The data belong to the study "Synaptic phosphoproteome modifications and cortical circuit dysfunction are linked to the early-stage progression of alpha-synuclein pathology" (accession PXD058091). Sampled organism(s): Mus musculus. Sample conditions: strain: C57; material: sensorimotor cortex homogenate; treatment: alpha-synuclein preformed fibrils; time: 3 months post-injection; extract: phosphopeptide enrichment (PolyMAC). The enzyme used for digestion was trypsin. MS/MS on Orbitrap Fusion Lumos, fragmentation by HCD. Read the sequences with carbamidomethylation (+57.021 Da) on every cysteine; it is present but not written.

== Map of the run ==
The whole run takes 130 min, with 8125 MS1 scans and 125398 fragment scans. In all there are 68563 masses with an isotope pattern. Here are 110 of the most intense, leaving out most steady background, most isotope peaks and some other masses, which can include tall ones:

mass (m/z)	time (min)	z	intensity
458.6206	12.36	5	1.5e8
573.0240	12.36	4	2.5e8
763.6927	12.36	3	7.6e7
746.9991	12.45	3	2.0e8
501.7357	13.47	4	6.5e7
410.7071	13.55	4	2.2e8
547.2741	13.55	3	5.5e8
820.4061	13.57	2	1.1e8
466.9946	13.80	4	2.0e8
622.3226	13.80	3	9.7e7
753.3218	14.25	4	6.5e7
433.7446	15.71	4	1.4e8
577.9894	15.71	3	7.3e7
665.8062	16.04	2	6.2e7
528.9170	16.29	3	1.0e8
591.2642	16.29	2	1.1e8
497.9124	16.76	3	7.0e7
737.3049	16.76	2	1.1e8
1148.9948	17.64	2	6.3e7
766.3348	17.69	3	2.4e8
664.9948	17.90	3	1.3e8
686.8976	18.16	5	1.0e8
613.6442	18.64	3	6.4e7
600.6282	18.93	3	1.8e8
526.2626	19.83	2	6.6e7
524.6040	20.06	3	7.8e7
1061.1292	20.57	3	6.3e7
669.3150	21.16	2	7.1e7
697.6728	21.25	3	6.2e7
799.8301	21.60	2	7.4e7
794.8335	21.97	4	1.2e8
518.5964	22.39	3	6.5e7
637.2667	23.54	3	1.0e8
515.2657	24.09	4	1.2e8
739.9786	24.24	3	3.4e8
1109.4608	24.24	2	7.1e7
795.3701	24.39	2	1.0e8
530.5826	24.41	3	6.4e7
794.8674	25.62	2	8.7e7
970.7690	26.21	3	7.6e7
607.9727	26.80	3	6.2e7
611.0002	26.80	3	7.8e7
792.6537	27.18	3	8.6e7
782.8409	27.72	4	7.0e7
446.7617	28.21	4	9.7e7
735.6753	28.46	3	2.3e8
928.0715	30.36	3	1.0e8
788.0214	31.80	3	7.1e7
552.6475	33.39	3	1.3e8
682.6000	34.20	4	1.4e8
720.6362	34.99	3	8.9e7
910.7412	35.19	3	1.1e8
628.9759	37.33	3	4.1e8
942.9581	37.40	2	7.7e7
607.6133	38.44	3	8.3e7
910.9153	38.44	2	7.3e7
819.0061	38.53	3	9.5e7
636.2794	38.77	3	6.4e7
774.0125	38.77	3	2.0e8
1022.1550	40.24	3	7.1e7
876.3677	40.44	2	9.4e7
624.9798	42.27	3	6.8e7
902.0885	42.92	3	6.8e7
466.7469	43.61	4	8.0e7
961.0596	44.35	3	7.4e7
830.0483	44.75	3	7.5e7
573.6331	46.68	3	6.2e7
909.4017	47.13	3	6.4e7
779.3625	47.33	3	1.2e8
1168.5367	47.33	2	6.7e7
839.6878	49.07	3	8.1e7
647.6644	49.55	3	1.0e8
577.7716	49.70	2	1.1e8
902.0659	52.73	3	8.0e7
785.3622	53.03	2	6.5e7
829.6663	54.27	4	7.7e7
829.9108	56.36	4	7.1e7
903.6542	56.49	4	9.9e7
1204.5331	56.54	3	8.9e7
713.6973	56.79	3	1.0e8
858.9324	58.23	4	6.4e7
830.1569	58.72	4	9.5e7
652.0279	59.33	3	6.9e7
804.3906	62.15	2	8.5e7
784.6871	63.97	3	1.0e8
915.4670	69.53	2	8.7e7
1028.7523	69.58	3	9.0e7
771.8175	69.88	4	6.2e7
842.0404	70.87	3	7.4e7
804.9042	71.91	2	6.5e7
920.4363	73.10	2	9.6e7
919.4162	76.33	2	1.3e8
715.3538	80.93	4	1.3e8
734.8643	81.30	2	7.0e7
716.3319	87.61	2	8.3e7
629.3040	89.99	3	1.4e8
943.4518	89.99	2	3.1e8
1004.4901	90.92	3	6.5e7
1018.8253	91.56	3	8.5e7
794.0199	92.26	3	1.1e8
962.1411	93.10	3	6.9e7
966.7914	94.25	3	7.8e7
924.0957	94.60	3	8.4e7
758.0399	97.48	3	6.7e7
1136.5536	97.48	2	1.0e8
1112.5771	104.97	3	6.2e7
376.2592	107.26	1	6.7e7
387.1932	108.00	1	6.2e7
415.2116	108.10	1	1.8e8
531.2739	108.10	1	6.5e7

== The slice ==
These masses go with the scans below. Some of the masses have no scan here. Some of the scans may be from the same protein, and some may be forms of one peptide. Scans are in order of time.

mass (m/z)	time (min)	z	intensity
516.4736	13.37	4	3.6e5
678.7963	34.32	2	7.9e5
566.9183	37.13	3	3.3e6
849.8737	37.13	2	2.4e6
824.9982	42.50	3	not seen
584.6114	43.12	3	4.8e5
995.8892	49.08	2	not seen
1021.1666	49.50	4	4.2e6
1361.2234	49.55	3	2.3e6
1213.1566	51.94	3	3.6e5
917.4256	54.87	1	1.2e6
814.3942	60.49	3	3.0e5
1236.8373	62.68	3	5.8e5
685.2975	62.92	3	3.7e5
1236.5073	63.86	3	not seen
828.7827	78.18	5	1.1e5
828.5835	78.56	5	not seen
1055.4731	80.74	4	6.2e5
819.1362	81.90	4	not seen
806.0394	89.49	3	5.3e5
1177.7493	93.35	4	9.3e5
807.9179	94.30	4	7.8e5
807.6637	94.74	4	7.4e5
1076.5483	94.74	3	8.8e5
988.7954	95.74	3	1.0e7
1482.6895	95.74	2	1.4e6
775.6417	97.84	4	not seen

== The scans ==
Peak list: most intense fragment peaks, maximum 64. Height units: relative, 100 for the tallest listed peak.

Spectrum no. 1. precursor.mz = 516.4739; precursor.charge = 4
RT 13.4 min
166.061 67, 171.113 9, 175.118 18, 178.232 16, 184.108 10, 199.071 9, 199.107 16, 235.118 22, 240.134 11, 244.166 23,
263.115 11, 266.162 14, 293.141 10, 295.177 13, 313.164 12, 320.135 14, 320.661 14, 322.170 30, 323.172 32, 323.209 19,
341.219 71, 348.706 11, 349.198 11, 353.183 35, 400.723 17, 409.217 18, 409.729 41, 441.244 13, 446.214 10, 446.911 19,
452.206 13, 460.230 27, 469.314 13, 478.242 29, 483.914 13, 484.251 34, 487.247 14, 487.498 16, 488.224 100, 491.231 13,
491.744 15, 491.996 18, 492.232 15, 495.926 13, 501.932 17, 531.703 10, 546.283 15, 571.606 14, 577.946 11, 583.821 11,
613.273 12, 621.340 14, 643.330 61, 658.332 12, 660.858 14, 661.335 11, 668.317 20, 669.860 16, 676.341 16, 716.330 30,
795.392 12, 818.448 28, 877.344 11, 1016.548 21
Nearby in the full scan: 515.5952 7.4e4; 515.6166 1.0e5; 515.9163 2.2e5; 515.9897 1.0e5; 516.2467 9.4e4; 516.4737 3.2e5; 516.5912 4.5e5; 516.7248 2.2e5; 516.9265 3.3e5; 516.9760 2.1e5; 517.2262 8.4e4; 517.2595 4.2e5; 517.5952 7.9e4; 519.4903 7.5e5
Sequences that fit:
1) IHRDSGDNS[+79.9663]QTEPHSFR, probability 45%
2) IHRDS[+79.9663]GDNSQTEPHSFR, probability 40%
The peaks do not settle the modification site.
Fragment assignments, taking the likeliest candidate: 175.12 -> y1 | 313.16 -> y5-18(2+) | 322.17 -> y5(2+) | 409.22 -> y3 | 492.23 -> y8-18(2+) | 531.70 -> b9(2+) | 546.28 -> y4 | 643.33 -> y5

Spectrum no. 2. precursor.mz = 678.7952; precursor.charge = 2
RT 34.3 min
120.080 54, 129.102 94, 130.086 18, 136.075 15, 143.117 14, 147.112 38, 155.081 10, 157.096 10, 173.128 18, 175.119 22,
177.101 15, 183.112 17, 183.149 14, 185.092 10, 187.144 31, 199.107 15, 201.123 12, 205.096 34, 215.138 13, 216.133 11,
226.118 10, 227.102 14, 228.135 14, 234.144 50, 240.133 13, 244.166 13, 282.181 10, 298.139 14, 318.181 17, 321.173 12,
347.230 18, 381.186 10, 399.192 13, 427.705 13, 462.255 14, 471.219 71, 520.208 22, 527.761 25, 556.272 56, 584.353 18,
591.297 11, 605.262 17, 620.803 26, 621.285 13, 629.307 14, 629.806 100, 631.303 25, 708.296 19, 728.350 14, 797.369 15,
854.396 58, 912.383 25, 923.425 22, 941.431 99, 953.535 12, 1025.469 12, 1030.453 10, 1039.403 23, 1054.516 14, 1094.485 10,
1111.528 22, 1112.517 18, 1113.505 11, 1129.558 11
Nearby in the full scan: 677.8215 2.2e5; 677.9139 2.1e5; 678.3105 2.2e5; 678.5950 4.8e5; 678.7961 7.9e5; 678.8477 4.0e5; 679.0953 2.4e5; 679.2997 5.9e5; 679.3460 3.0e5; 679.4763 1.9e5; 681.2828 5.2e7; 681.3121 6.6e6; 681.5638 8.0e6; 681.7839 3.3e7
Sequences that fit:
1) FGISGS[+79.9663]HEDLSK, probability 99%
Fragment assignments: 120.08 -> imm F | 129.10 -> y1-18 | 130.09 -> y1-17 | 147.11 -> y1 | 173.13 -> internal-IS-28 | 177.10 -> a2 | 183.11 -> internal-IS-18 | 201.12 -> internal-IS | 205.10 -> b2 | 216.13 -> y2-18 | 234.14 -> y2 | 318.18 -> b3 | 347.23 -> y3 | 399.19 -> y7-98(2+) | 427.71 -> y8-98(2+) | 462.26 -> y4 | 471.22 -> y9-98(2+) | 520.21 -> y9(2+) | 527.76 -> y10-98(2+) | 556.27 -> y11-98(2+) | 591.30 -> y5 | 605.26 -> y11(2+) | 629.81 -> p-98(2+) | 728.35 -> y6 | 854.40 -> y8-98 | 912.38 -> b9-98 | 941.43 -> y9-98 | 1025.47 -> b10-98 | 1039.40 -> y9 | 1054.52 -> y10-98 | 1111.53 -> y11-98

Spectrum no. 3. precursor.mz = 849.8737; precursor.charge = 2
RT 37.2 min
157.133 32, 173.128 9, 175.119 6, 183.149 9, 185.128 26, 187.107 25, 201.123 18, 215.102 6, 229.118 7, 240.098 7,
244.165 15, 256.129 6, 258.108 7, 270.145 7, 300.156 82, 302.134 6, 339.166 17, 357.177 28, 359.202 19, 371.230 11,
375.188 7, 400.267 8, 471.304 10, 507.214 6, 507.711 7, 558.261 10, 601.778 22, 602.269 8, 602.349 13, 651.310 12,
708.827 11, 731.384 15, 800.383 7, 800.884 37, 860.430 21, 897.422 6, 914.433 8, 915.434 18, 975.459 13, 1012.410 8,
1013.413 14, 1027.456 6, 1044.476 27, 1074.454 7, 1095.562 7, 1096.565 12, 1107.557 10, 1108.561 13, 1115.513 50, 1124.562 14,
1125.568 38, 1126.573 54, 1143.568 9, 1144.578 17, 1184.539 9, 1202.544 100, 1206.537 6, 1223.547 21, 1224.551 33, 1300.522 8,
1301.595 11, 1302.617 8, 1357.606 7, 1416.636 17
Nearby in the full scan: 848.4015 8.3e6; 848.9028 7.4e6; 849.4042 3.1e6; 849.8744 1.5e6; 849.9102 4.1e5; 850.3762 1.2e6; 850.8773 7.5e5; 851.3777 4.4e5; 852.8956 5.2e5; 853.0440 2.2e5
Sequences that fit:
1) ALDVSAS[+79.9663]DEEMARPK, probability 99%
Fragment assignments: 157.13 -> a2 | 185.13 -> b2 | 187.11 -> internal-VS | 201.12 -> internal-LD-28 | 215.10 -> internal-DV | 229.12 -> internal-LD | 244.17 -> y2 | 300.16 -> b3 | 302.13 -> internal-DVS | 400.27 -> y3 | 471.30 -> y4 | 558.26 -> y10-98(2+) | 601.78 -> y11-98(2+) | 602.35 -> y5 | 651.31 -> y12-98(2+) | 708.83 -> y13-98(2+) | 731.38 -> y6 | 800.88 -> p-98(2+) | 860.43 -> y7 | 975.46 -> y8 | 1044.48 -> y9-98 | 1115.51 -> y10-98 | 1202.54 -> y11-98 | 1300.52 -> y11 | 1357.61 -> b13-98 | 1416.64 -> y13-98

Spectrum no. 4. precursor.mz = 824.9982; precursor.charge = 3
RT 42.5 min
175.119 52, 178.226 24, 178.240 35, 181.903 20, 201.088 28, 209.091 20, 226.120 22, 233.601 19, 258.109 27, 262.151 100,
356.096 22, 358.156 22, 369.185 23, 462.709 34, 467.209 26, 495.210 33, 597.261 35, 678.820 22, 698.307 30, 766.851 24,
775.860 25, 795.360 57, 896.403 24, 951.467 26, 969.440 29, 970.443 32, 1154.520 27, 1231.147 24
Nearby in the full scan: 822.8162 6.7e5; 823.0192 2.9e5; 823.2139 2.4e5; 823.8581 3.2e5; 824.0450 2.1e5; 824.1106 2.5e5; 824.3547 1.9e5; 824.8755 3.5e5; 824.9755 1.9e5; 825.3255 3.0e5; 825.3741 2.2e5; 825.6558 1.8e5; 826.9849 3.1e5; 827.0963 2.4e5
Sequences that fit:
1) GYHHPQGFLEDDDS[+79.9663]PTGYDSR, probability 90%
Fragment assignments: 175.12 -> y1 | 226.12 -> internal-PQ | 262.15 -> y2 | 462.71 -> b8(2+) | 495.21 -> b4 | 597.26 -> y5 | 698.31 -> y6 | 795.36 -> y7

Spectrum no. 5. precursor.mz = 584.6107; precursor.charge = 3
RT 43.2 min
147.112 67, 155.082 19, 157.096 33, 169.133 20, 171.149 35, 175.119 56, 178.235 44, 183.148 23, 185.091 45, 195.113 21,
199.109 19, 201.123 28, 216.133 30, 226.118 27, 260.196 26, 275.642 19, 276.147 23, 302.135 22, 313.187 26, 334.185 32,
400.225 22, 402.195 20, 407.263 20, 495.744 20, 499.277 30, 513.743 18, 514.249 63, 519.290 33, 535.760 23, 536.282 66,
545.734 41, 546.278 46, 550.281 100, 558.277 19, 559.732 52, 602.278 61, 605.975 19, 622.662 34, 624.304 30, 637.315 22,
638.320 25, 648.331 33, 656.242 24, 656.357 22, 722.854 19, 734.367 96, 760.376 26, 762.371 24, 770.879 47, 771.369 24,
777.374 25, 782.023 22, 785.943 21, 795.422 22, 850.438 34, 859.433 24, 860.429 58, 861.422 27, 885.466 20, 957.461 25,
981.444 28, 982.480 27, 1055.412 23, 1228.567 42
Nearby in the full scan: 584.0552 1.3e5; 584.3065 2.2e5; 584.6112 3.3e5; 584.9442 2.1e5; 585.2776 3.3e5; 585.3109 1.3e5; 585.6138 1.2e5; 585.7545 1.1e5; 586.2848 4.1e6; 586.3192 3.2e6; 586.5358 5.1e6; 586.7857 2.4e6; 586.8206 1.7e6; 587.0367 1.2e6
Sequences that fit:
1) LPSKPSSPGS[+79.9663]PSPMFR, probability 85%
2) LPSKPSS[+79.9663]PGSPSPMFR, probability 10%
The peaks do not settle the modification site.
Fragment assignments, taking the likeliest candidate: 175.12 -> y1 | 183.15 -> a2 | 275.64 -> y4(2+) | 313.19 -> internal-PSK | 402.20 -> y7-98(2+) | 550.28 -> y4 | 637.32 -> y5 | 734.37 -> y6 | 770.88 -> y15-98(2+) | 957.46 -> y9-98 | 1228.57 -> y12-98

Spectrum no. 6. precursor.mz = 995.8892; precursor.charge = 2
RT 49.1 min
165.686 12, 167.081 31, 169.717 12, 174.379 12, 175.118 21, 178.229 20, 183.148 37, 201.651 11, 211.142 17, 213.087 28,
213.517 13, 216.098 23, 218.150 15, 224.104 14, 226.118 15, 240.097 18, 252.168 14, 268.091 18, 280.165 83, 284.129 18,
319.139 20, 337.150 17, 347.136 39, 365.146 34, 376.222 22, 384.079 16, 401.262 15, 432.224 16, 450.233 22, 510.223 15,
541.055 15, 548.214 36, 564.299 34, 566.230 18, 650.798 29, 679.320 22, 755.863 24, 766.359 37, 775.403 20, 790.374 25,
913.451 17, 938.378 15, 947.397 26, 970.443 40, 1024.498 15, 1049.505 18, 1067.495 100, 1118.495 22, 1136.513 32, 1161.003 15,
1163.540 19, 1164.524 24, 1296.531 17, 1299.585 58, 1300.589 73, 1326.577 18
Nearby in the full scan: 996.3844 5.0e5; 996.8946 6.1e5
Sequences that fit:
1) ESS[+79.9663]PLYS[+79.9663]PGFSDSTSAAK, probability 75%
2) ES[+79.9663]SPLYS[+79.9663]PGFSDSTSAAK, probability 25%
The peaks do not settle the modification site.
Fragment assignments, taking the likeliest candidate: 218.15 -> y2 | 376.22 -> y4 | 384.08 -> b3 | 564.30 -> y6 | 679.32 -> y7 | 766.36 -> y8 | 970.44 -> y10 | 1049.51 -> y11-18 | 1067.50 -> y11 | 1136.51 -> y12-98 | 1299.59 -> y13-98 | 1300.59 -> y13-98 13C

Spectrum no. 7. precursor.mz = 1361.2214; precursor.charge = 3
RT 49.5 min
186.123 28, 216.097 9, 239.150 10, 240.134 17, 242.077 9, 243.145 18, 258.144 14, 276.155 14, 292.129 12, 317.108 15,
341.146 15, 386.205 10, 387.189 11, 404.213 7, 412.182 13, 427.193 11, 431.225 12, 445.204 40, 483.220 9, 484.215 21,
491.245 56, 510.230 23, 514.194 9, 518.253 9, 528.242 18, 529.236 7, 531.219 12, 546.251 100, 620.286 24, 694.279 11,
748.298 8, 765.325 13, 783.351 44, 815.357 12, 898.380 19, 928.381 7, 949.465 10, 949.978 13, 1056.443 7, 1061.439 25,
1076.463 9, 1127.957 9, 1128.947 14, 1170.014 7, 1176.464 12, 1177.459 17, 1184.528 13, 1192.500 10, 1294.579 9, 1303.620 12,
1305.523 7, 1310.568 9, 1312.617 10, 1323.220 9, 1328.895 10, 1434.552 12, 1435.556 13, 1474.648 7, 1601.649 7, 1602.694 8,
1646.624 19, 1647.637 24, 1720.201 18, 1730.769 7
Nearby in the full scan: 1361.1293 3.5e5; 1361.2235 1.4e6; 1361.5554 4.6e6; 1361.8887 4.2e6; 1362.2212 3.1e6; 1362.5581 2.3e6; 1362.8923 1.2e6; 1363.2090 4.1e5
Sequences that fit:
1) DSGGKTPGDFNYAYQKPENAAGS[+79.9663]PDEEDYDYESQEK, probability 98%
Fragment assignments: 186.12 -> internal-GK | 216.10 -> internal-SQ | 242.08 -> b3-18 | 243.15 -> internal-GGK | 258.14 -> y2-18 | 276.16 -> y2 | 292.13 -> internal-YQ | 317.11 -> b4 | 341.15 -> internal-PEN | 386.21 -> y3-18 | 387.19 -> y3-17 | 404.21 -> y3 | 412.18 -> internal-PENA | 427.19 -> b5-18 | 445.20 -> b5 | 483.22 -> internal-PENAA | 491.25 -> y4 | 518.25 -> a6 | 528.24 -> b6-18 | 531.22 -> y8(2+) | 546.25 -> b6 | 620.29 -> y5 | 694.28 -> internal-PGDFNY | 783.35 -> y6 | 815.36 -> b9 | 898.38 -> y7 | 1061.44 -> y8 | 1076.46 -> b11 | 1127.96 -> y20-98(2+) | 1176.46 -> y9 | 1305.52 -> y10 | 1310.57 -> b13 | 1434.55 -> y11 | 1435.56 -> y11 13C | 1646.62 -> y13 | 1647.64 -> y13 13C

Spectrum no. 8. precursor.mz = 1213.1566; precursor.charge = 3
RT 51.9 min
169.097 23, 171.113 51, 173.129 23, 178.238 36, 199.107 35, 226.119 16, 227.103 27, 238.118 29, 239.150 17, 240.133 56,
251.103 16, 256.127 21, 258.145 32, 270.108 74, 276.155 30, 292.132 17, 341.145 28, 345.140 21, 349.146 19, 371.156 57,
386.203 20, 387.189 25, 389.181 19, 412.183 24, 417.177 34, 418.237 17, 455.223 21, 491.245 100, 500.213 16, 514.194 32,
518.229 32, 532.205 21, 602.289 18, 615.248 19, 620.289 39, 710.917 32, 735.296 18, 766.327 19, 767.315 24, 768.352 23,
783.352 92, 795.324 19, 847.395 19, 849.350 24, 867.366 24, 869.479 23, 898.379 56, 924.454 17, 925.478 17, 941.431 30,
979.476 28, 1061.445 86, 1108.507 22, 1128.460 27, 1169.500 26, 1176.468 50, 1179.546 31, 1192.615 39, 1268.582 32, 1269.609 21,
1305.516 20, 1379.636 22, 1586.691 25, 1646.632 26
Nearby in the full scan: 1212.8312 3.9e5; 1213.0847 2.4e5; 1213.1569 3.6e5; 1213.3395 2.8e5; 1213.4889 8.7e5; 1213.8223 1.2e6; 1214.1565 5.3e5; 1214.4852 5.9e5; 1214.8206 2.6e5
Relative to scan 7, the neutral mass is about 444.19 Da lighter. Recurring here: scan 7's y4, y5, y6, y7, y8, y9, y10 and y13. Shifted by that mass: that scan's b9 to 371.16 (b4 here).
Sequences that fit:
1) TPGDFNYAYQKPENAAGS[+79.9663]PDEEDYDYESQEK, probability 90%
Fragment assignments: 171.11 -> a2 | 199.11 -> b2 | 227.10 -> internal-PE | 238.12 -> b3-18 | 256.13 -> b3 | 258.15 -> y2-18 | 270.11 -> internal-PGD | 276.16 -> y2 | 292.13 -> internal-YQ | 341.15 -> internal-PEN | 345.14 -> internal-ESQ | 371.16 -> b4 | 386.20 -> y3-18 | 387.19 -> y3-17 | 412.18 -> internal-PENA | 417.18 -> internal-PGDF | 491.25 -> y4 | 500.21 -> b5-18 | 518.23 -> b5 | 620.29 -> y5 | 766.33 -> y6-17 | 783.35 -> y6 | 795.32 -> b7 | 898.38 -> y7 | 1061.45 -> y8 | 1176.47 -> y9 | 1305.52 -> y10 | 1646.63 -> y13

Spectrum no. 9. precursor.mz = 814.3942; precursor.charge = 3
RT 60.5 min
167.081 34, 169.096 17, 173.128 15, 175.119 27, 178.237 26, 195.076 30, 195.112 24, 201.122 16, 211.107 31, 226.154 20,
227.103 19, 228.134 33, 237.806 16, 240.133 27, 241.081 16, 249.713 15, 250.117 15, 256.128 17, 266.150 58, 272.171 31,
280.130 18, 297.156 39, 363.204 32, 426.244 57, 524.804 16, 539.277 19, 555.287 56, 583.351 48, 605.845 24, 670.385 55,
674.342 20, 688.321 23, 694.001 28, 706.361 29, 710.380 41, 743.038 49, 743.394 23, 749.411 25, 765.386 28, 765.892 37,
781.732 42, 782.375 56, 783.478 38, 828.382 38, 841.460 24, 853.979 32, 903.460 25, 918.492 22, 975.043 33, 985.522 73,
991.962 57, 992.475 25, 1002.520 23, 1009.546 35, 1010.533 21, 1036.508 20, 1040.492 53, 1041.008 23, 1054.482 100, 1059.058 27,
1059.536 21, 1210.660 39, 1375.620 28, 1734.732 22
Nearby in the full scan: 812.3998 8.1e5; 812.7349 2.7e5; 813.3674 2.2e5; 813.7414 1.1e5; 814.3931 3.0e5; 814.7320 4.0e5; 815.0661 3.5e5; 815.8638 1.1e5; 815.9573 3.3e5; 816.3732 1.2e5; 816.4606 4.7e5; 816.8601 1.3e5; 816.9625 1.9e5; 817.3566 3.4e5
Sequences that fit:
1) VQS[+79.9663]LEGEKLS[+79.9663]PKSDISPLTPR, probability 99%
Fragment assignments: 175.12 -> y1 | 211.11 -> b2-17 | 228.13 -> b2 | 272.17 -> y2 | 297.16 -> b3-98 | 539.28 -> b5-98 | 583.35 -> y5 | 605.85 -> y11(2+) | 670.39 -> y6 | 781.73 -> p-98(3+) | 783.48 -> y7 | 853.98 -> y16-98(2+) | 918.49 -> y17-98(2+) | 975.04 -> y18-98(2+) | 985.52 -> y9 | 1036.51 -> b19-98(2+) | 1210.66 -> y11

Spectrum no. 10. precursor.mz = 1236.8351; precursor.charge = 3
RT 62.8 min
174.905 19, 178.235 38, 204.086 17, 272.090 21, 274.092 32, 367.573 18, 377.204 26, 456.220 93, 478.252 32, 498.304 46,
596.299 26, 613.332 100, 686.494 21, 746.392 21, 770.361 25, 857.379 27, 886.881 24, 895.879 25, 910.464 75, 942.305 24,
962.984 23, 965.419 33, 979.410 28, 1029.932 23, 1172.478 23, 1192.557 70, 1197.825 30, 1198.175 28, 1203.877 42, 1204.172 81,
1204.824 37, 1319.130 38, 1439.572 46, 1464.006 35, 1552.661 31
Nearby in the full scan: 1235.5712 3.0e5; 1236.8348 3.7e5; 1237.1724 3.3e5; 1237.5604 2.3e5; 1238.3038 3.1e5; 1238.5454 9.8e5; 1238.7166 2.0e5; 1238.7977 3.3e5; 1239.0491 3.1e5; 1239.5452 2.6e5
Sequences that fit:
1) RLLDDIS[+79.9663]N[+0.9840]GYDDTEDGGHTLGDCSYSYETTEK with an M+1 precursor, probability 90%
Fragment assignments: 377.20 -> y3 | 478.25 -> y4 | 498.30 -> b4 | 596.30 -> b5-17 | 613.33 -> b5 | 770.36 -> y6 | 857.38 -> y7 | 886.88 -> y15-18(2+) | 895.88 -> y15(2+) | 910.46 -> b8-98 | 1439.57 -> y12 | 1552.66 -> y13

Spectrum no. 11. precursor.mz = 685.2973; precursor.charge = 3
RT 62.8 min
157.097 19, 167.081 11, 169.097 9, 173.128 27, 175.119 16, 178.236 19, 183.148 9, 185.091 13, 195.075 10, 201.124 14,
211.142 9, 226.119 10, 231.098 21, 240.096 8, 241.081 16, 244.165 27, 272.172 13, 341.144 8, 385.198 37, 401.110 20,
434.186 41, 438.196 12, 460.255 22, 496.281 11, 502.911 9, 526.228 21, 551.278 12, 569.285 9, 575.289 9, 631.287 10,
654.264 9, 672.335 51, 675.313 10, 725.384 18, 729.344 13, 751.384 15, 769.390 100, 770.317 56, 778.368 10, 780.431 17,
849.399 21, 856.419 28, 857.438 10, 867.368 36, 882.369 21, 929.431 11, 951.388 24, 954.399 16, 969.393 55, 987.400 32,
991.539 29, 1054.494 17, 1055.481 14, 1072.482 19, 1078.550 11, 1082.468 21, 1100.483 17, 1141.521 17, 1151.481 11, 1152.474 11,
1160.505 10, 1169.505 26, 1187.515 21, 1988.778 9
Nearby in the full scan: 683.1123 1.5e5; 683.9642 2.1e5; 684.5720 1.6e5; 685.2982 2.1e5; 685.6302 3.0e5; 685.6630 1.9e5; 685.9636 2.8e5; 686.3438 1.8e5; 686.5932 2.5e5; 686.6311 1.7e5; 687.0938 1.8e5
Sequences that fit:
1) EECPRPMSISPPDFS[+79.9663]PK, probability 99%
Fragment assignments: 157.10 -> y3-98(2+) | 167.08 -> internal-SP-18 | 173.13 -> internal-SI-28 | 185.09 -> internal-SP | 201.12 -> internal-SI | 231.10 -> a2 | 241.08 -> b2-18 | 244.17 -> y2 | 385.20 -> y7-98(2+) | 401.11 -> b3-18 | 434.19 -> y7(2+) | 460.26 -> y4-98 | 569.29 -> internal-PRPMS | 575.29 -> y5-98 | 654.26 -> b5-18 | 672.34 -> y6-98 | 769.39 -> y7-98 | 770.32 -> y6 | 849.40 -> y15-98(2+) | 856.42 -> y8-98 | 867.37 -> y7 | 882.37 -> b7-18 | 954.40 -> y8 | 969.39 -> b8-18 | 987.40 -> b8 | 1082.47 -> b9-18 | 1100.48 -> b9 | 1169.51 -> b10-18 | 1187.52 -> b10

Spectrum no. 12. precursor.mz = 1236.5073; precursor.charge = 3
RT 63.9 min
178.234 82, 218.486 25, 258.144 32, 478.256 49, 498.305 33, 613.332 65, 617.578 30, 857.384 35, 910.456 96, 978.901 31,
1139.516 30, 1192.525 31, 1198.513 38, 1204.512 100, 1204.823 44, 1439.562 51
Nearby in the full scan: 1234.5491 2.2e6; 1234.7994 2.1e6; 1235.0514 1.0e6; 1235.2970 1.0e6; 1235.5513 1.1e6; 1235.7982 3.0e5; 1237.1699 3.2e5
Sequences that fit:
1) RLLDDIS[+79.9663]N[+0.9840]GYDDTEDGGHTLGDCSYSYETTEK, probability 35%
2) RLLDDIS[+79.9663]NGYDDTEDGGHTLGDCSYSYETTEK with an M+1 precursor, probability 10%
3) RLLDDISNGYDDT[+79.9663]EDGGHTLGDCSYSYETTEK with an M+1 precursor, probability 5%
Fragment assignments, taking the likeliest candidate: 258.14 -> y2-18 | 478.26 -> y4 | 498.31 -> b4 | 613.33 -> b5 | 857.38 -> y7 | 910.46 -> b8-98 | 978.90 -> b18-98(2+) | 1439.56 -> y12

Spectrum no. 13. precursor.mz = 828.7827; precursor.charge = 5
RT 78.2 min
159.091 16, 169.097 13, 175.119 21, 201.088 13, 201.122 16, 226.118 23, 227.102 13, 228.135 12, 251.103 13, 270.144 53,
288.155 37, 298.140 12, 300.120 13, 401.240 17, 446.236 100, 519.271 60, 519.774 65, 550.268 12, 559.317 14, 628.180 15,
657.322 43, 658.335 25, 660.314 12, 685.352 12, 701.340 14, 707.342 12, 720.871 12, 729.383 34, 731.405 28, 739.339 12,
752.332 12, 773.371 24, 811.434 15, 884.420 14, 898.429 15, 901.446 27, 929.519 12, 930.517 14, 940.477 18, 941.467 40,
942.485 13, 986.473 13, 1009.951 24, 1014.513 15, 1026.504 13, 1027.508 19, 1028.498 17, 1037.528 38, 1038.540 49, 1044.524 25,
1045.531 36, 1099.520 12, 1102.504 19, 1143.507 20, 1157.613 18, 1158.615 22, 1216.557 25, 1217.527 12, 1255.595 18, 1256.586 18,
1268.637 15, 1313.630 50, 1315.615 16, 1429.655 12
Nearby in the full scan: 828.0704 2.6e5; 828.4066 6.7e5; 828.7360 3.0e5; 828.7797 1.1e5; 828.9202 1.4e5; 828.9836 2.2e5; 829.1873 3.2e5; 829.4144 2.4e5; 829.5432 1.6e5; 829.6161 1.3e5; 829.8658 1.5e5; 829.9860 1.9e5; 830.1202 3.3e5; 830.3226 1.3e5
Sequences that fit:
1) QSPDHPTLGASVLHITENGPTEVDY[+79.9663]SPSDIQDSSLSHK with an M+1 precursor, probability 30%
2) QS[+79.9663]PDHPTLGASVLHITENGPTEVDYSPSDIQDSSLSHK with an M+1 precursor, probability 20%
The peaks do not settle the modification site.
Fragment assignments, taking the likeliest candidate: 657.32 -> y12(2+) | 720.87 -> b14(2+) | 773.37 -> y7 | 884.42 -> y8-17 | 901.45 -> y8 | 940.48 -> b18-18(2+) | 986.47 -> b10-18 | 1014.51 -> y9 | 1026.50 -> b20(2+) | 1216.56 -> y11 | 1313.63 -> y12

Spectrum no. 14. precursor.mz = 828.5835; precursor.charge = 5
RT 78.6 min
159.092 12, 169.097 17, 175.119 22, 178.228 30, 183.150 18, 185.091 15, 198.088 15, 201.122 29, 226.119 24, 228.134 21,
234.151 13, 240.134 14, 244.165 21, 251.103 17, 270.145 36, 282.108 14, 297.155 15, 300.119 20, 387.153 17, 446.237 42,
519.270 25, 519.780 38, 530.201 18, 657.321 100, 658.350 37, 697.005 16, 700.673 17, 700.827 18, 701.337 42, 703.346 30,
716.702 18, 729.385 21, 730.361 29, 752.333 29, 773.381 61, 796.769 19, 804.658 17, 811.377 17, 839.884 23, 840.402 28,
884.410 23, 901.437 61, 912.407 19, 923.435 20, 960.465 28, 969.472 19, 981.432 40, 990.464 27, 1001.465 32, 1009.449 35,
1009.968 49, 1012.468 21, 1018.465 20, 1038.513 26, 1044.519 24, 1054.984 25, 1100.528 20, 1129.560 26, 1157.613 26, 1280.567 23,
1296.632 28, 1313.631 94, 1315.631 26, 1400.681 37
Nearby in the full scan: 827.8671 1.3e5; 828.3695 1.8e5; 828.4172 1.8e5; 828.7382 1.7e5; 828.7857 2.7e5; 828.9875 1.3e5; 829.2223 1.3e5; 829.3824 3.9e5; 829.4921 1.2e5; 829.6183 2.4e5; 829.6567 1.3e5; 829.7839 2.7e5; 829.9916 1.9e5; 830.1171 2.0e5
Sequences that fit:
1) QS[+79.9663]PDHPTLGASVLHITENGPTEVDYSPSDIQDSSLSHK, probability 45%
2) QSPDHPT[+79.9663]LGASVLHITENGPTEVDYSPSDIQDSSLSHK, probability 5%
The peaks do not settle the modification site.
Fragment assignments, taking the likeliest candidate: 198.09 -> b2-98 | 282.11 -> internal-PSD-18 | 300.12 -> internal-PSD | 387.15 -> internal-SPSD | 657.32 -> y12(2+) | 658.35 -> y6 | 700.83 -> y13(2+) | 752.33 -> b14-17(2+) | 773.38 -> y7 | 839.88 -> y15(2+) | 884.41 -> y8-17 | 901.44 -> y8 | 923.44 -> b17-18(2+) | 1009.45 -> b19-17(2+) | 1129.56 -> y10 | 1313.63 -> y12 | 1400.68 -> y13

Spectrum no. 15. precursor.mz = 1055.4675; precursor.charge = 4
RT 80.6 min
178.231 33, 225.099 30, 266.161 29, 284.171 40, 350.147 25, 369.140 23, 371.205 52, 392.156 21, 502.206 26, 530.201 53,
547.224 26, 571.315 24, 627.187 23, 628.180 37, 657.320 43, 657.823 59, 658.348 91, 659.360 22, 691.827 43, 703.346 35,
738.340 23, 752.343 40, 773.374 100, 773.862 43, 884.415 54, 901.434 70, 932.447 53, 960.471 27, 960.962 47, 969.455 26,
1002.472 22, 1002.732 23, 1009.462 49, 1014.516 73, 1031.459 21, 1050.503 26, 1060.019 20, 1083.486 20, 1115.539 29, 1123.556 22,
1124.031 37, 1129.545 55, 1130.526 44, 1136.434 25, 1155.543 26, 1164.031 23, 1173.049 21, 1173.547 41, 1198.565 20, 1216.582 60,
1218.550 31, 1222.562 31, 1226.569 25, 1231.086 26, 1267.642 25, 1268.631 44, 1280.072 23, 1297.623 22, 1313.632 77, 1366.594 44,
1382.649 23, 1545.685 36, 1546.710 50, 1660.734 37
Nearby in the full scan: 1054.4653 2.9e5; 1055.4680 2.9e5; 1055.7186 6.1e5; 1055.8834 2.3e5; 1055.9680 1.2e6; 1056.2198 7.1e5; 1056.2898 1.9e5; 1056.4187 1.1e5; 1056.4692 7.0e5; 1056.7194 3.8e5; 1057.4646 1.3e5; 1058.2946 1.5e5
Sequences that fit:
1) QS[+79.9663]PDHPTLGASVLHITENGPTEVDYS[+79.9663]PSDIQDSSLSHK, probability 75%
Fragment assignments: 225.10 -> internal-SH | 266.16 -> y2-18 | 284.17 -> y2 | 350.15 -> internal-PDH | 371.21 -> y3 | 547.22 -> b5-98 | 571.32 -> y5 | 627.19 -> b5-18 | 628.18 -> b5-17 | 657.32 -> y12(2+) | 657.82 -> y12(2+) 13C | 658.35 -> y6 | 691.83 -> y13-98(2+) | 752.34 -> b14-17(2+) | 773.37 -> y7 | 884.42 -> y8-17 | 901.43 -> y8 | 932.45 -> b17(2+) | 1009.46 -> b19-17(2+) | 1014.52 -> y9 | 1129.55 -> y10 | 1173.05 -> b22-17(2+) | 1173.55 -> b22-17(2+) 13C | 1198.57 -> y11-18 | 1216.58 -> y11 | 1222.56 -> b23-17(2+) | 1231.09 -> b23(2+) | 1280.07 -> b24-17(2+) | 1313.63 -> y12 | 1366.59 -> b13-17 | 1382.65 -> y13-98 | 1545.69 -> b28(2+) | 1660.73 -> y15-98

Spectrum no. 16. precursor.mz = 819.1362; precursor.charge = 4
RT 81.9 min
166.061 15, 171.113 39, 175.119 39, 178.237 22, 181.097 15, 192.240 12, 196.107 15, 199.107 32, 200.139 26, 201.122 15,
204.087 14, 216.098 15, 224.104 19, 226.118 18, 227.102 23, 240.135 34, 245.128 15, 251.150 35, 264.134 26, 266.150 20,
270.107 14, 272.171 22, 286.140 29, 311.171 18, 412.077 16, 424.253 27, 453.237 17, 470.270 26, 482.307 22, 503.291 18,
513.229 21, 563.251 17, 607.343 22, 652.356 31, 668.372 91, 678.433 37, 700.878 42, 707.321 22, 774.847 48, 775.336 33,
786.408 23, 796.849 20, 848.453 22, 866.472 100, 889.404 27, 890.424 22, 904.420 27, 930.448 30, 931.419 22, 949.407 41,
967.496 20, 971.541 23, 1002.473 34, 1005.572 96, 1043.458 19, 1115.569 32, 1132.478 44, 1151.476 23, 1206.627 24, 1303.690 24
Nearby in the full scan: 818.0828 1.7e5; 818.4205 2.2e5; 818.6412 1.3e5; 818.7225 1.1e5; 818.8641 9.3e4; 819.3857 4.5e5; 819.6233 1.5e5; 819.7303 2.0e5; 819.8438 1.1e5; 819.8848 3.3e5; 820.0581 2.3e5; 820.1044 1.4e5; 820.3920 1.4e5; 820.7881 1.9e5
Sequences that fit:
1) S[+79.9663]PGAFDMSGVGGSLAESVGSPPPAATPTPTPPTR, probability 25%
2) SPGAFDMSGVGGSLAESVGS[+79.9663]PPPAATPTPTPPTR, probability 20%
3) SPGAFDMSGVGGSLAES[+79.9663]VGSPPPAATPTPTPPTR, probability 20%
4) SPGAFDMSGVGGS[+79.9663]LAESVGSPPPAATPTPTPPTR, probability 15%
The peaks do not settle the modification site.
Fragment assignments, taking the likeliest candidate: 175.12 -> y1 | 224.10 -> b3-98 | 226.12 -> internal-PGA | 240.14 -> internal-PAA | 266.15 -> internal-PPA | 470.27 -> y4 | 652.36 -> y13(2+) | 668.37 -> y6 | 700.88 -> y14(2+) | 848.45 -> y8-18 | 866.47 -> y8 | 1132.48 -> b13-98 | 1303.69 -> y13

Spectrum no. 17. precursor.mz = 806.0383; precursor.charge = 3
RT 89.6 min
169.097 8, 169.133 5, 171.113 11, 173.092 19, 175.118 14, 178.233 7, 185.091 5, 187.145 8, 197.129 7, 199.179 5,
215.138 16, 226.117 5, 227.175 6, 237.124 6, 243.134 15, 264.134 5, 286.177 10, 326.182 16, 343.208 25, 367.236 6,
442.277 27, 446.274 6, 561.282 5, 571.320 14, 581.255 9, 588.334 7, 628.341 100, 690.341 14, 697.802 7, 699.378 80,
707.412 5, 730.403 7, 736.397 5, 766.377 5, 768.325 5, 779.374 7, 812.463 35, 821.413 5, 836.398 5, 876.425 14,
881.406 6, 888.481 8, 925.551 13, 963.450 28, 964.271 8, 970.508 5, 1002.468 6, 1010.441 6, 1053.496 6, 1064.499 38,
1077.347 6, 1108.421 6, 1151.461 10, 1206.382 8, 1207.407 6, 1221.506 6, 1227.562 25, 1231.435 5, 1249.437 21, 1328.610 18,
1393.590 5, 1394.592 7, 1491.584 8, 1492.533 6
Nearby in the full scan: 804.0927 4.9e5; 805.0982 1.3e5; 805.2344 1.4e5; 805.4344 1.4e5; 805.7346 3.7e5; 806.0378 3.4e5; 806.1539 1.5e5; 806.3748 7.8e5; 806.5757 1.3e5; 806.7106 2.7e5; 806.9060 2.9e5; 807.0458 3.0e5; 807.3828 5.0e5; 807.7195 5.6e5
Sequences that fit:
1) TALPTSGS[+79.9663]S[+79.9663]TGELELLAGEVPAR, probability 15%
2) TALPTS[+79.9663]GSS[+79.9663]TGELELLAGEVPAR, probability 15%
3) TALPTS[+79.9663]GS[+79.9663]STGELELLAGEVPAR, probability 10%
4) TALPT[+79.9663]SGSS[+79.9663]TGELELLAGEVPAR, probability 10%
The peaks do not settle the modification site.
Fragment assignments, taking the likeliest candidate: 169.10 -> internal-PA | 169.13 -> internal-VP-28 | 173.09 -> b2 | 175.12 -> y1 | 197.13 -> internal-VP | 199.18 -> internal-LL-28 | 215.14 -> internal-EL-28 | 227.18 -> internal-LL | 243.13 -> internal-EL | 286.18 -> b3 | 326.18 -> y3-17 | 343.21 -> y3 | 442.28 -> y4 | 571.32 -> b6 | 628.34 -> b7 | 699.38 -> y7 | 812.46 -> y8 | 925.55 -> y9 | 1151.46 -> b12-98 | 1231.44 -> b12-18 | 1249.44 -> b12 | 1393.59 -> b14-98 | 1394.59 -> b14-98 13C | 1491.58 -> b14

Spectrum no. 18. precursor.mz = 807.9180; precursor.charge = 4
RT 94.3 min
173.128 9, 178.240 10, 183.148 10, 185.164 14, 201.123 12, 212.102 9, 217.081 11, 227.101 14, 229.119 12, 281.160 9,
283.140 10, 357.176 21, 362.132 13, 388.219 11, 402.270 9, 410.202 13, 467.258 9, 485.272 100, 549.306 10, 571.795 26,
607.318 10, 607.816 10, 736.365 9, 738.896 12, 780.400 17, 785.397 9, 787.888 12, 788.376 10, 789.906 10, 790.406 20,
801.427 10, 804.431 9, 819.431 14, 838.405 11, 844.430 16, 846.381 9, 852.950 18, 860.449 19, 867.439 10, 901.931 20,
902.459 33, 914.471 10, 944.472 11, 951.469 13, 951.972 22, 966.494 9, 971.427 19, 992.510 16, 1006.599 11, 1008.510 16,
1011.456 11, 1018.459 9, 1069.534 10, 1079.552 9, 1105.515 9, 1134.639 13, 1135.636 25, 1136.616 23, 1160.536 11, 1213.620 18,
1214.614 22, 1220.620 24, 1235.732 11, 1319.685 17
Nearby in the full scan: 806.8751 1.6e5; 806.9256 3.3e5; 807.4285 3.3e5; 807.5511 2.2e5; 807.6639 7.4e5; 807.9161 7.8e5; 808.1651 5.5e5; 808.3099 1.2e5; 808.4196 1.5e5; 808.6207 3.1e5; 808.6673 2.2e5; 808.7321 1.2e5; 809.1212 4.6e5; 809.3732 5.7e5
Sequences that fit:
1) KTPESFLGPNAALVDLDSLVSRPGPT[+79.9663]PPGSK with an M+1 precursor, probability 75%
2) KTPESFLGPNAALVDLDSLVS[+79.9663]RPGPTPPGSK with an M+1 precursor, probability 10%
The peaks do not settle the modification site.
Fragment assignments, taking the likeliest candidate: 283.14 -> internal-PNA | 388.22 -> y4 | 467.26 -> y5-18 | 485.27 -> y5 | 571.80 -> b11(2+) | 607.32 -> b12(2+) | 607.82 -> b12(2+) 13C | 738.90 -> y15-98(2+) | 787.89 -> y15(2+) | 819.43 -> y9-98 | 844.43 -> y16(2+) | 852.95 -> y17-98(2+) | 860.45 -> b8 | 901.93 -> y17(2+) | 951.47 -> y18(2+) | 951.97 -> y18(2+) 13C | 1069.53 -> b21-17(2+) | 1160.54 -> y11 | 1213.62 -> b12 | 1214.61 -> b12 13C

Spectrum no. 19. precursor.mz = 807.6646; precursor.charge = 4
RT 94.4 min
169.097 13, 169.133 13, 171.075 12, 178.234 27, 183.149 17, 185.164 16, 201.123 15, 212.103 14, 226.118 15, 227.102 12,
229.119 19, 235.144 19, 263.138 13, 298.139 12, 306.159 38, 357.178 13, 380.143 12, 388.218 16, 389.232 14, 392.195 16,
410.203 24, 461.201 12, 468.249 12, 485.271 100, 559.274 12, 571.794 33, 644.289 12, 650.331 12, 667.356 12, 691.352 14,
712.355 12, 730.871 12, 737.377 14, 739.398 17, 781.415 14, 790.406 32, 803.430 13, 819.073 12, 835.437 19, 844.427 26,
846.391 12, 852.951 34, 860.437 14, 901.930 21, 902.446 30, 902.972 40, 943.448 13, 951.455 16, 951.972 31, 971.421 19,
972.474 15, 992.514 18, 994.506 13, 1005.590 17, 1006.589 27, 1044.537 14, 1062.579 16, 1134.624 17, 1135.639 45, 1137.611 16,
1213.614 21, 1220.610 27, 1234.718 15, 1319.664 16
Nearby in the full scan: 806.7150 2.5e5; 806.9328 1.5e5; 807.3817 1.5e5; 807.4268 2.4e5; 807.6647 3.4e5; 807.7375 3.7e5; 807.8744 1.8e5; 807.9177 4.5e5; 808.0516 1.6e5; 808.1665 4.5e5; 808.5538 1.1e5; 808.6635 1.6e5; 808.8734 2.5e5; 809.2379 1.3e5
Sequences that fit:
1) KTPESFLGPNAALVDLDSLVSRPGPT[+79.9663]PPGSK, probability 50%
2) KTPESFLGPNAALVDLDSLVS[+79.9663]RPGPTPPGSK, probability 25%
3) KTPESFLGPNAALVDLDS[+79.9663]LVSRPGPTPPGSK, probability 10%
The peaks do not settle the modification site.
Fragment assignments, taking the likeliest candidate: 263.14 -> b5-18(2+) | 388.22 -> y4 | 461.20 -> internal-PESF | 468.25 -> y5-17 | 485.27 -> y5 | 571.79 -> b11(2+) | 803.43 -> b7 | 844.43 -> y16(2+) | 852.95 -> y17-98(2+) | 860.44 -> b8 | 901.93 -> y17(2+) | 951.46 -> y18(2+) | 1062.58 -> y11-98 | 1213.61 -> b12

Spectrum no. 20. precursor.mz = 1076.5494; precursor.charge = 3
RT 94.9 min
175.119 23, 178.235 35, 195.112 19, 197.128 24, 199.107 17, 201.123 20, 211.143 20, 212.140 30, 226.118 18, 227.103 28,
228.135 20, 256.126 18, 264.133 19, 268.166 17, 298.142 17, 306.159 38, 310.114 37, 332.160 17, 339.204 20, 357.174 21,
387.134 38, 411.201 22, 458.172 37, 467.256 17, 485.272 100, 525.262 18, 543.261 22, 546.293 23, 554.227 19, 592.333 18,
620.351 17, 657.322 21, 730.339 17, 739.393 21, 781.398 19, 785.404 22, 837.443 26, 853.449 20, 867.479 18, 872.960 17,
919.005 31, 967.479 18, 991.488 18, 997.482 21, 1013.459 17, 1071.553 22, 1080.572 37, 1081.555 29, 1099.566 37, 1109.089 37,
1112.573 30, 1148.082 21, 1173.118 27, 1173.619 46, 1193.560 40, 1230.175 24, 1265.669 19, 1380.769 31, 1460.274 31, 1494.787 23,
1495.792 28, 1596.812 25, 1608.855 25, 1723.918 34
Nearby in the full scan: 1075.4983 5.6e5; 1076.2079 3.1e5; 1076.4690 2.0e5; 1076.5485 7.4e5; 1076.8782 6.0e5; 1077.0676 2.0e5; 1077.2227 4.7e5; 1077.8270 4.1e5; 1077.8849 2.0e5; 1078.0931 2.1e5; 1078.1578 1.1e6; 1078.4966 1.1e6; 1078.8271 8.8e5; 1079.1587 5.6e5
Sequences that fit:
1) KT[+79.9663]PESFLGPNAALVDLDSLVSRPGPTPPGSK, probability 50%
2) KTPES[+79.9663]FLGPNAALVDLDSLVSRPGPTPPGSK, probability 10%
The peaks do not settle the modification site.
Fragment assignments, taking the likeliest candidate: 212.14 -> b2-98 | 256.13 -> internal-GPT | 268.17 -> internal-LGP | 310.11 -> b2 | 467.26 -> y5-18 | 485.27 -> y5 | 525.26 -> b5-98 | 837.44 -> y9 | 1080.57 -> y11 | 1173.12 -> y24(2+) | 1173.62 -> y24(2+) 13C | 1494.79 -> y15 | 1495.79 -> y15 13C

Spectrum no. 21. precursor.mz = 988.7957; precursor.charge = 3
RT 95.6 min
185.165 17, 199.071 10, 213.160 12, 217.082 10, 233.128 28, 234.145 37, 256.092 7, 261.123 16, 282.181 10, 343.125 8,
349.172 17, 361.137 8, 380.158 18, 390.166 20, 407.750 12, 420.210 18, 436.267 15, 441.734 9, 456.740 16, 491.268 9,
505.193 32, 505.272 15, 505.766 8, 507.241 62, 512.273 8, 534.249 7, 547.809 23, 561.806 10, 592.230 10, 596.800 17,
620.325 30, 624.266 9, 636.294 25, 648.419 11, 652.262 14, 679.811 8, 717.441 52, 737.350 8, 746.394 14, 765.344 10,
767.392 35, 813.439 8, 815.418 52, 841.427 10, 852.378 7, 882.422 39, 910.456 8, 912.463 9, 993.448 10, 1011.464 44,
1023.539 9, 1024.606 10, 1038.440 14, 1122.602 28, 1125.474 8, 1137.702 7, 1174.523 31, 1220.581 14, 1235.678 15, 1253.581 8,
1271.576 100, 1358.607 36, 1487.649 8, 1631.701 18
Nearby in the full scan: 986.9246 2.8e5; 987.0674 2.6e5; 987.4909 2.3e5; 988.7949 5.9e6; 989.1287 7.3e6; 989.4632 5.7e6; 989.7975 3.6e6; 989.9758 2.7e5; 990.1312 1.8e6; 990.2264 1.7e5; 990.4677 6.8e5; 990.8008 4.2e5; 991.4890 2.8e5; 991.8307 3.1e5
Sequences that fit:
1) VLS[+79.9663]PLRS[+79.9663]PPLLGSESPYEDFLSADSK, probability 99%
Fragment assignments: 185.17 -> a2 | 199.07 -> internal-SE-18 | 213.16 -> b2 | 217.08 -> internal-SE | 233.13 -> internal-PY-28 | 234.15 -> y2 | 261.12 -> internal-PY | 282.18 -> b3-98 | 349.17 -> y3 | 361.14 -> internal-GSES | 380.16 -> b3 | 390.17 -> internal-PYE | 420.21 -> y4 | 456.74 -> b8-98(2+) | 505.19 -> internal-PYED | 507.24 -> y5 | 561.81 -> b10-98(2+) | 620.33 -> y6 | 636.29 -> y11(2+) | 648.42 -> b6-98 | 652.26 -> internal-PYEDF | 679.81 -> y12(2+) | 746.39 -> b6 | 765.34 -> internal-PYEDFL | 767.39 -> y7 | 815.42 -> b7-98 | 882.42 -> y8 | 912.46 -> b8-98 | 993.45 -> y9-18 | 1011.46 -> y9 | 1122.60 -> b10-98 | 1174.52 -> y10 | 1220.58 -> b10 | 1235.68 -> b11-98 | 1253.58 -> y11-18 | 1271.58 -> y11 | 1358.61 -> y12 | 1487.65 -> y13 | 1631.70 -> y15

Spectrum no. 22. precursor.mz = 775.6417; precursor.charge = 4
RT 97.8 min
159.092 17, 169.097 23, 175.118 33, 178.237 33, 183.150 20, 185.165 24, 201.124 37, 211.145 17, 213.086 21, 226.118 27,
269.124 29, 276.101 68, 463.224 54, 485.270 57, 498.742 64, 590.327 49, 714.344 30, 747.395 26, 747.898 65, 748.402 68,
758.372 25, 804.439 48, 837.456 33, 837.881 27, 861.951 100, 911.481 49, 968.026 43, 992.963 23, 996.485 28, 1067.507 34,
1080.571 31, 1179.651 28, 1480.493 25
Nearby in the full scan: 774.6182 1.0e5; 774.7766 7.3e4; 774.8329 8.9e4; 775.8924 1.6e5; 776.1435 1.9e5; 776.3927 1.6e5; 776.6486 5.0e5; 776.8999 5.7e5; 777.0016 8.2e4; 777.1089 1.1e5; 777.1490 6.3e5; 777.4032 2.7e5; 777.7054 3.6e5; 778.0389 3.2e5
Sequences that fit:
1) T[+79.9663]PESFLGPNAALVDLDSLVSRPGPTPPGSK, probability 70%
2) TPES[+79.9663]FLGPNAALVDLDSLVSRPGPTPPGSK, probability 15%
The peaks do not settle the modification site.
Fragment assignments, taking the likeliest candidate: 201.12 -> internal-SL | 269.12 -> internal-GPN | 485.27 -> y5 | 590.33 -> y12(2+) | 714.34 -> b7-98 | 747.90 -> y15(2+) | 748.40 -> y15(2+) 13C | 804.44 -> y16(2+) | 861.95 -> y17(2+) | 911.48 -> y18(2+) | 968.03 -> y19(2+) | 996.49 -> b10-98 | 1067.51 -> b11-98 | 1080.57 -> y11 | 1179.65 -> y12

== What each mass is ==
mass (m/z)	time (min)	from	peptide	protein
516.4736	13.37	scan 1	IHRDSGDNS[+79.9663]QTEPHSFR (site uncertain)	Pde8b
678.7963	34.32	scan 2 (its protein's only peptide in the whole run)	FGISGS[+79.9663]HEDLSK	Trpc6 (rests on one peptide)
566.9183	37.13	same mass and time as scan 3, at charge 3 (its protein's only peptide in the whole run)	ALDVSAS[+79.9663]DEEMARPK	Apeh (rests on one peptide)
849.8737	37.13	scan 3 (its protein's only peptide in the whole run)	ALDVSAS[+79.9663]DEEMARPK	Apeh (rests on one peptide)
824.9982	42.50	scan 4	GYHHPQGFLEDDDS[+79.9663]PTGYDSR	Cacna1d
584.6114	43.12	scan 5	LPSKPSSPGS[+79.9663]PSPMFR (site uncertain)	Dennd4a
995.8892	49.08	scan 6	ESS[+79.9663]PLYS[+79.9663]PGFSDSTSAAK (site uncertain)	Map1b
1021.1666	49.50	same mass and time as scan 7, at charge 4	DSGGKTPGDFNYAYQKPENAAGS[+79.9663]PDEEDYDYESQEK	Map1b
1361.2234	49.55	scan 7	DSGGKTPGDFNYAYQKPENAAGS[+79.9663]PDEEDYDYESQEK	Map1b
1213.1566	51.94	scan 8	TPGDFNYAYQKPENAAGS[+79.9663]PDEEDYDYESQEK	Map1b
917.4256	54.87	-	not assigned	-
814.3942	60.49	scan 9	VQS[+79.9663]LEGEKLS[+79.9663]PKSDISPLTPR	Map1b
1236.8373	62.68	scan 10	RLLDDIS[+79.9663]N[+0.9840]GYDDTEDGGHTLGDCSYSYETTEK with an M+1 precursor	Map1b
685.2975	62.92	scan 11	EECPRPMSISPPDFS[+79.9663]PK	Map1b
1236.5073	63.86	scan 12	RLLDDIS[+79.9663]N[+0.9840]GYDDTEDGGHTLGDCSYSYETTEK (only a guess)	Map1b, if the peptide is right
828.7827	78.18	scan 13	QSPDHPTLGASVLHITENGPTEVDY[+79.9663]SPSDIQDSSLSHK with an M+1 precursor (only a guess)	Map1b, if the peptide is right
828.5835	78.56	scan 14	QS[+79.9663]PDHPTLGASVLHITENGPTEVDYSPSDIQDSSLSHK (only a guess)	Map1b, if the peptide is right
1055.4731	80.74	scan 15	QS[+79.9663]PDHPTLGASVLHITENGPTEVDYS[+79.9663]PSDIQDSSLSHK (uncertain)	Map1b, if the peptide is right
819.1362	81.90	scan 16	S[+79.9663]PGAFDMSGVGGSLAESVGSPPPAATPTPTPPTR (site uncertain)	Epn1
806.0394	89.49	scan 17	TALPTSGS[+79.9663]S[+79.9663]TGELELLAGEVPAR (only a guess)	Epn1, if the peptide is right
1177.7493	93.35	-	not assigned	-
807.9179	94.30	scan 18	KTPESFLGPNAALVDLDSLVSRPGPT[+79.9663]PPGSK with an M+1 precursor (site uncertain)	Epn1
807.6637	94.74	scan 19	KTPESFLGPNAALVDLDSLVSRPGPT[+79.9663]PPGSK (site uncertain)	Epn1
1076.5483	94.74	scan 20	KT[+79.9663]PESFLGPNAALVDLDSLVSRPGPTPPGSK (only a guess)	Epn1, if the peptide is right
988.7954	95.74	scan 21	VLS[+79.9663]PLRS[+79.9663]PPLLGSESPYEDFLSADSK	Map1b
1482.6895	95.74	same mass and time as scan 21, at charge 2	VLS[+79.9663]PLRS[+79.9663]PPLLGSESPYEDFLSADSK	Map1b
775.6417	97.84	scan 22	T[+79.9663]PESFLGPNAALVDLDSLVSRPGPTPPGSK (site uncertain)	Epn1

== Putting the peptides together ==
- Scans 6, 7, 8, 9, 10, 11 and 21: 7 peptides of Microtubule-associated protein 1B (Map1b, P14873). These scans cover residues 1389-1414, 1607-1623, 1766-1804, 1855-1890 and 1978-2009 of its 2464 residues. Scans 12, 13, 14 and 15 may belong here too.
- Scans 16, 18, 19 and 22: 3 peptides of Epsin-1 (Epn1, Q80VP1). These scans cover residues 434-498 of its 575 residues. Scans 17 and 20 may belong here too.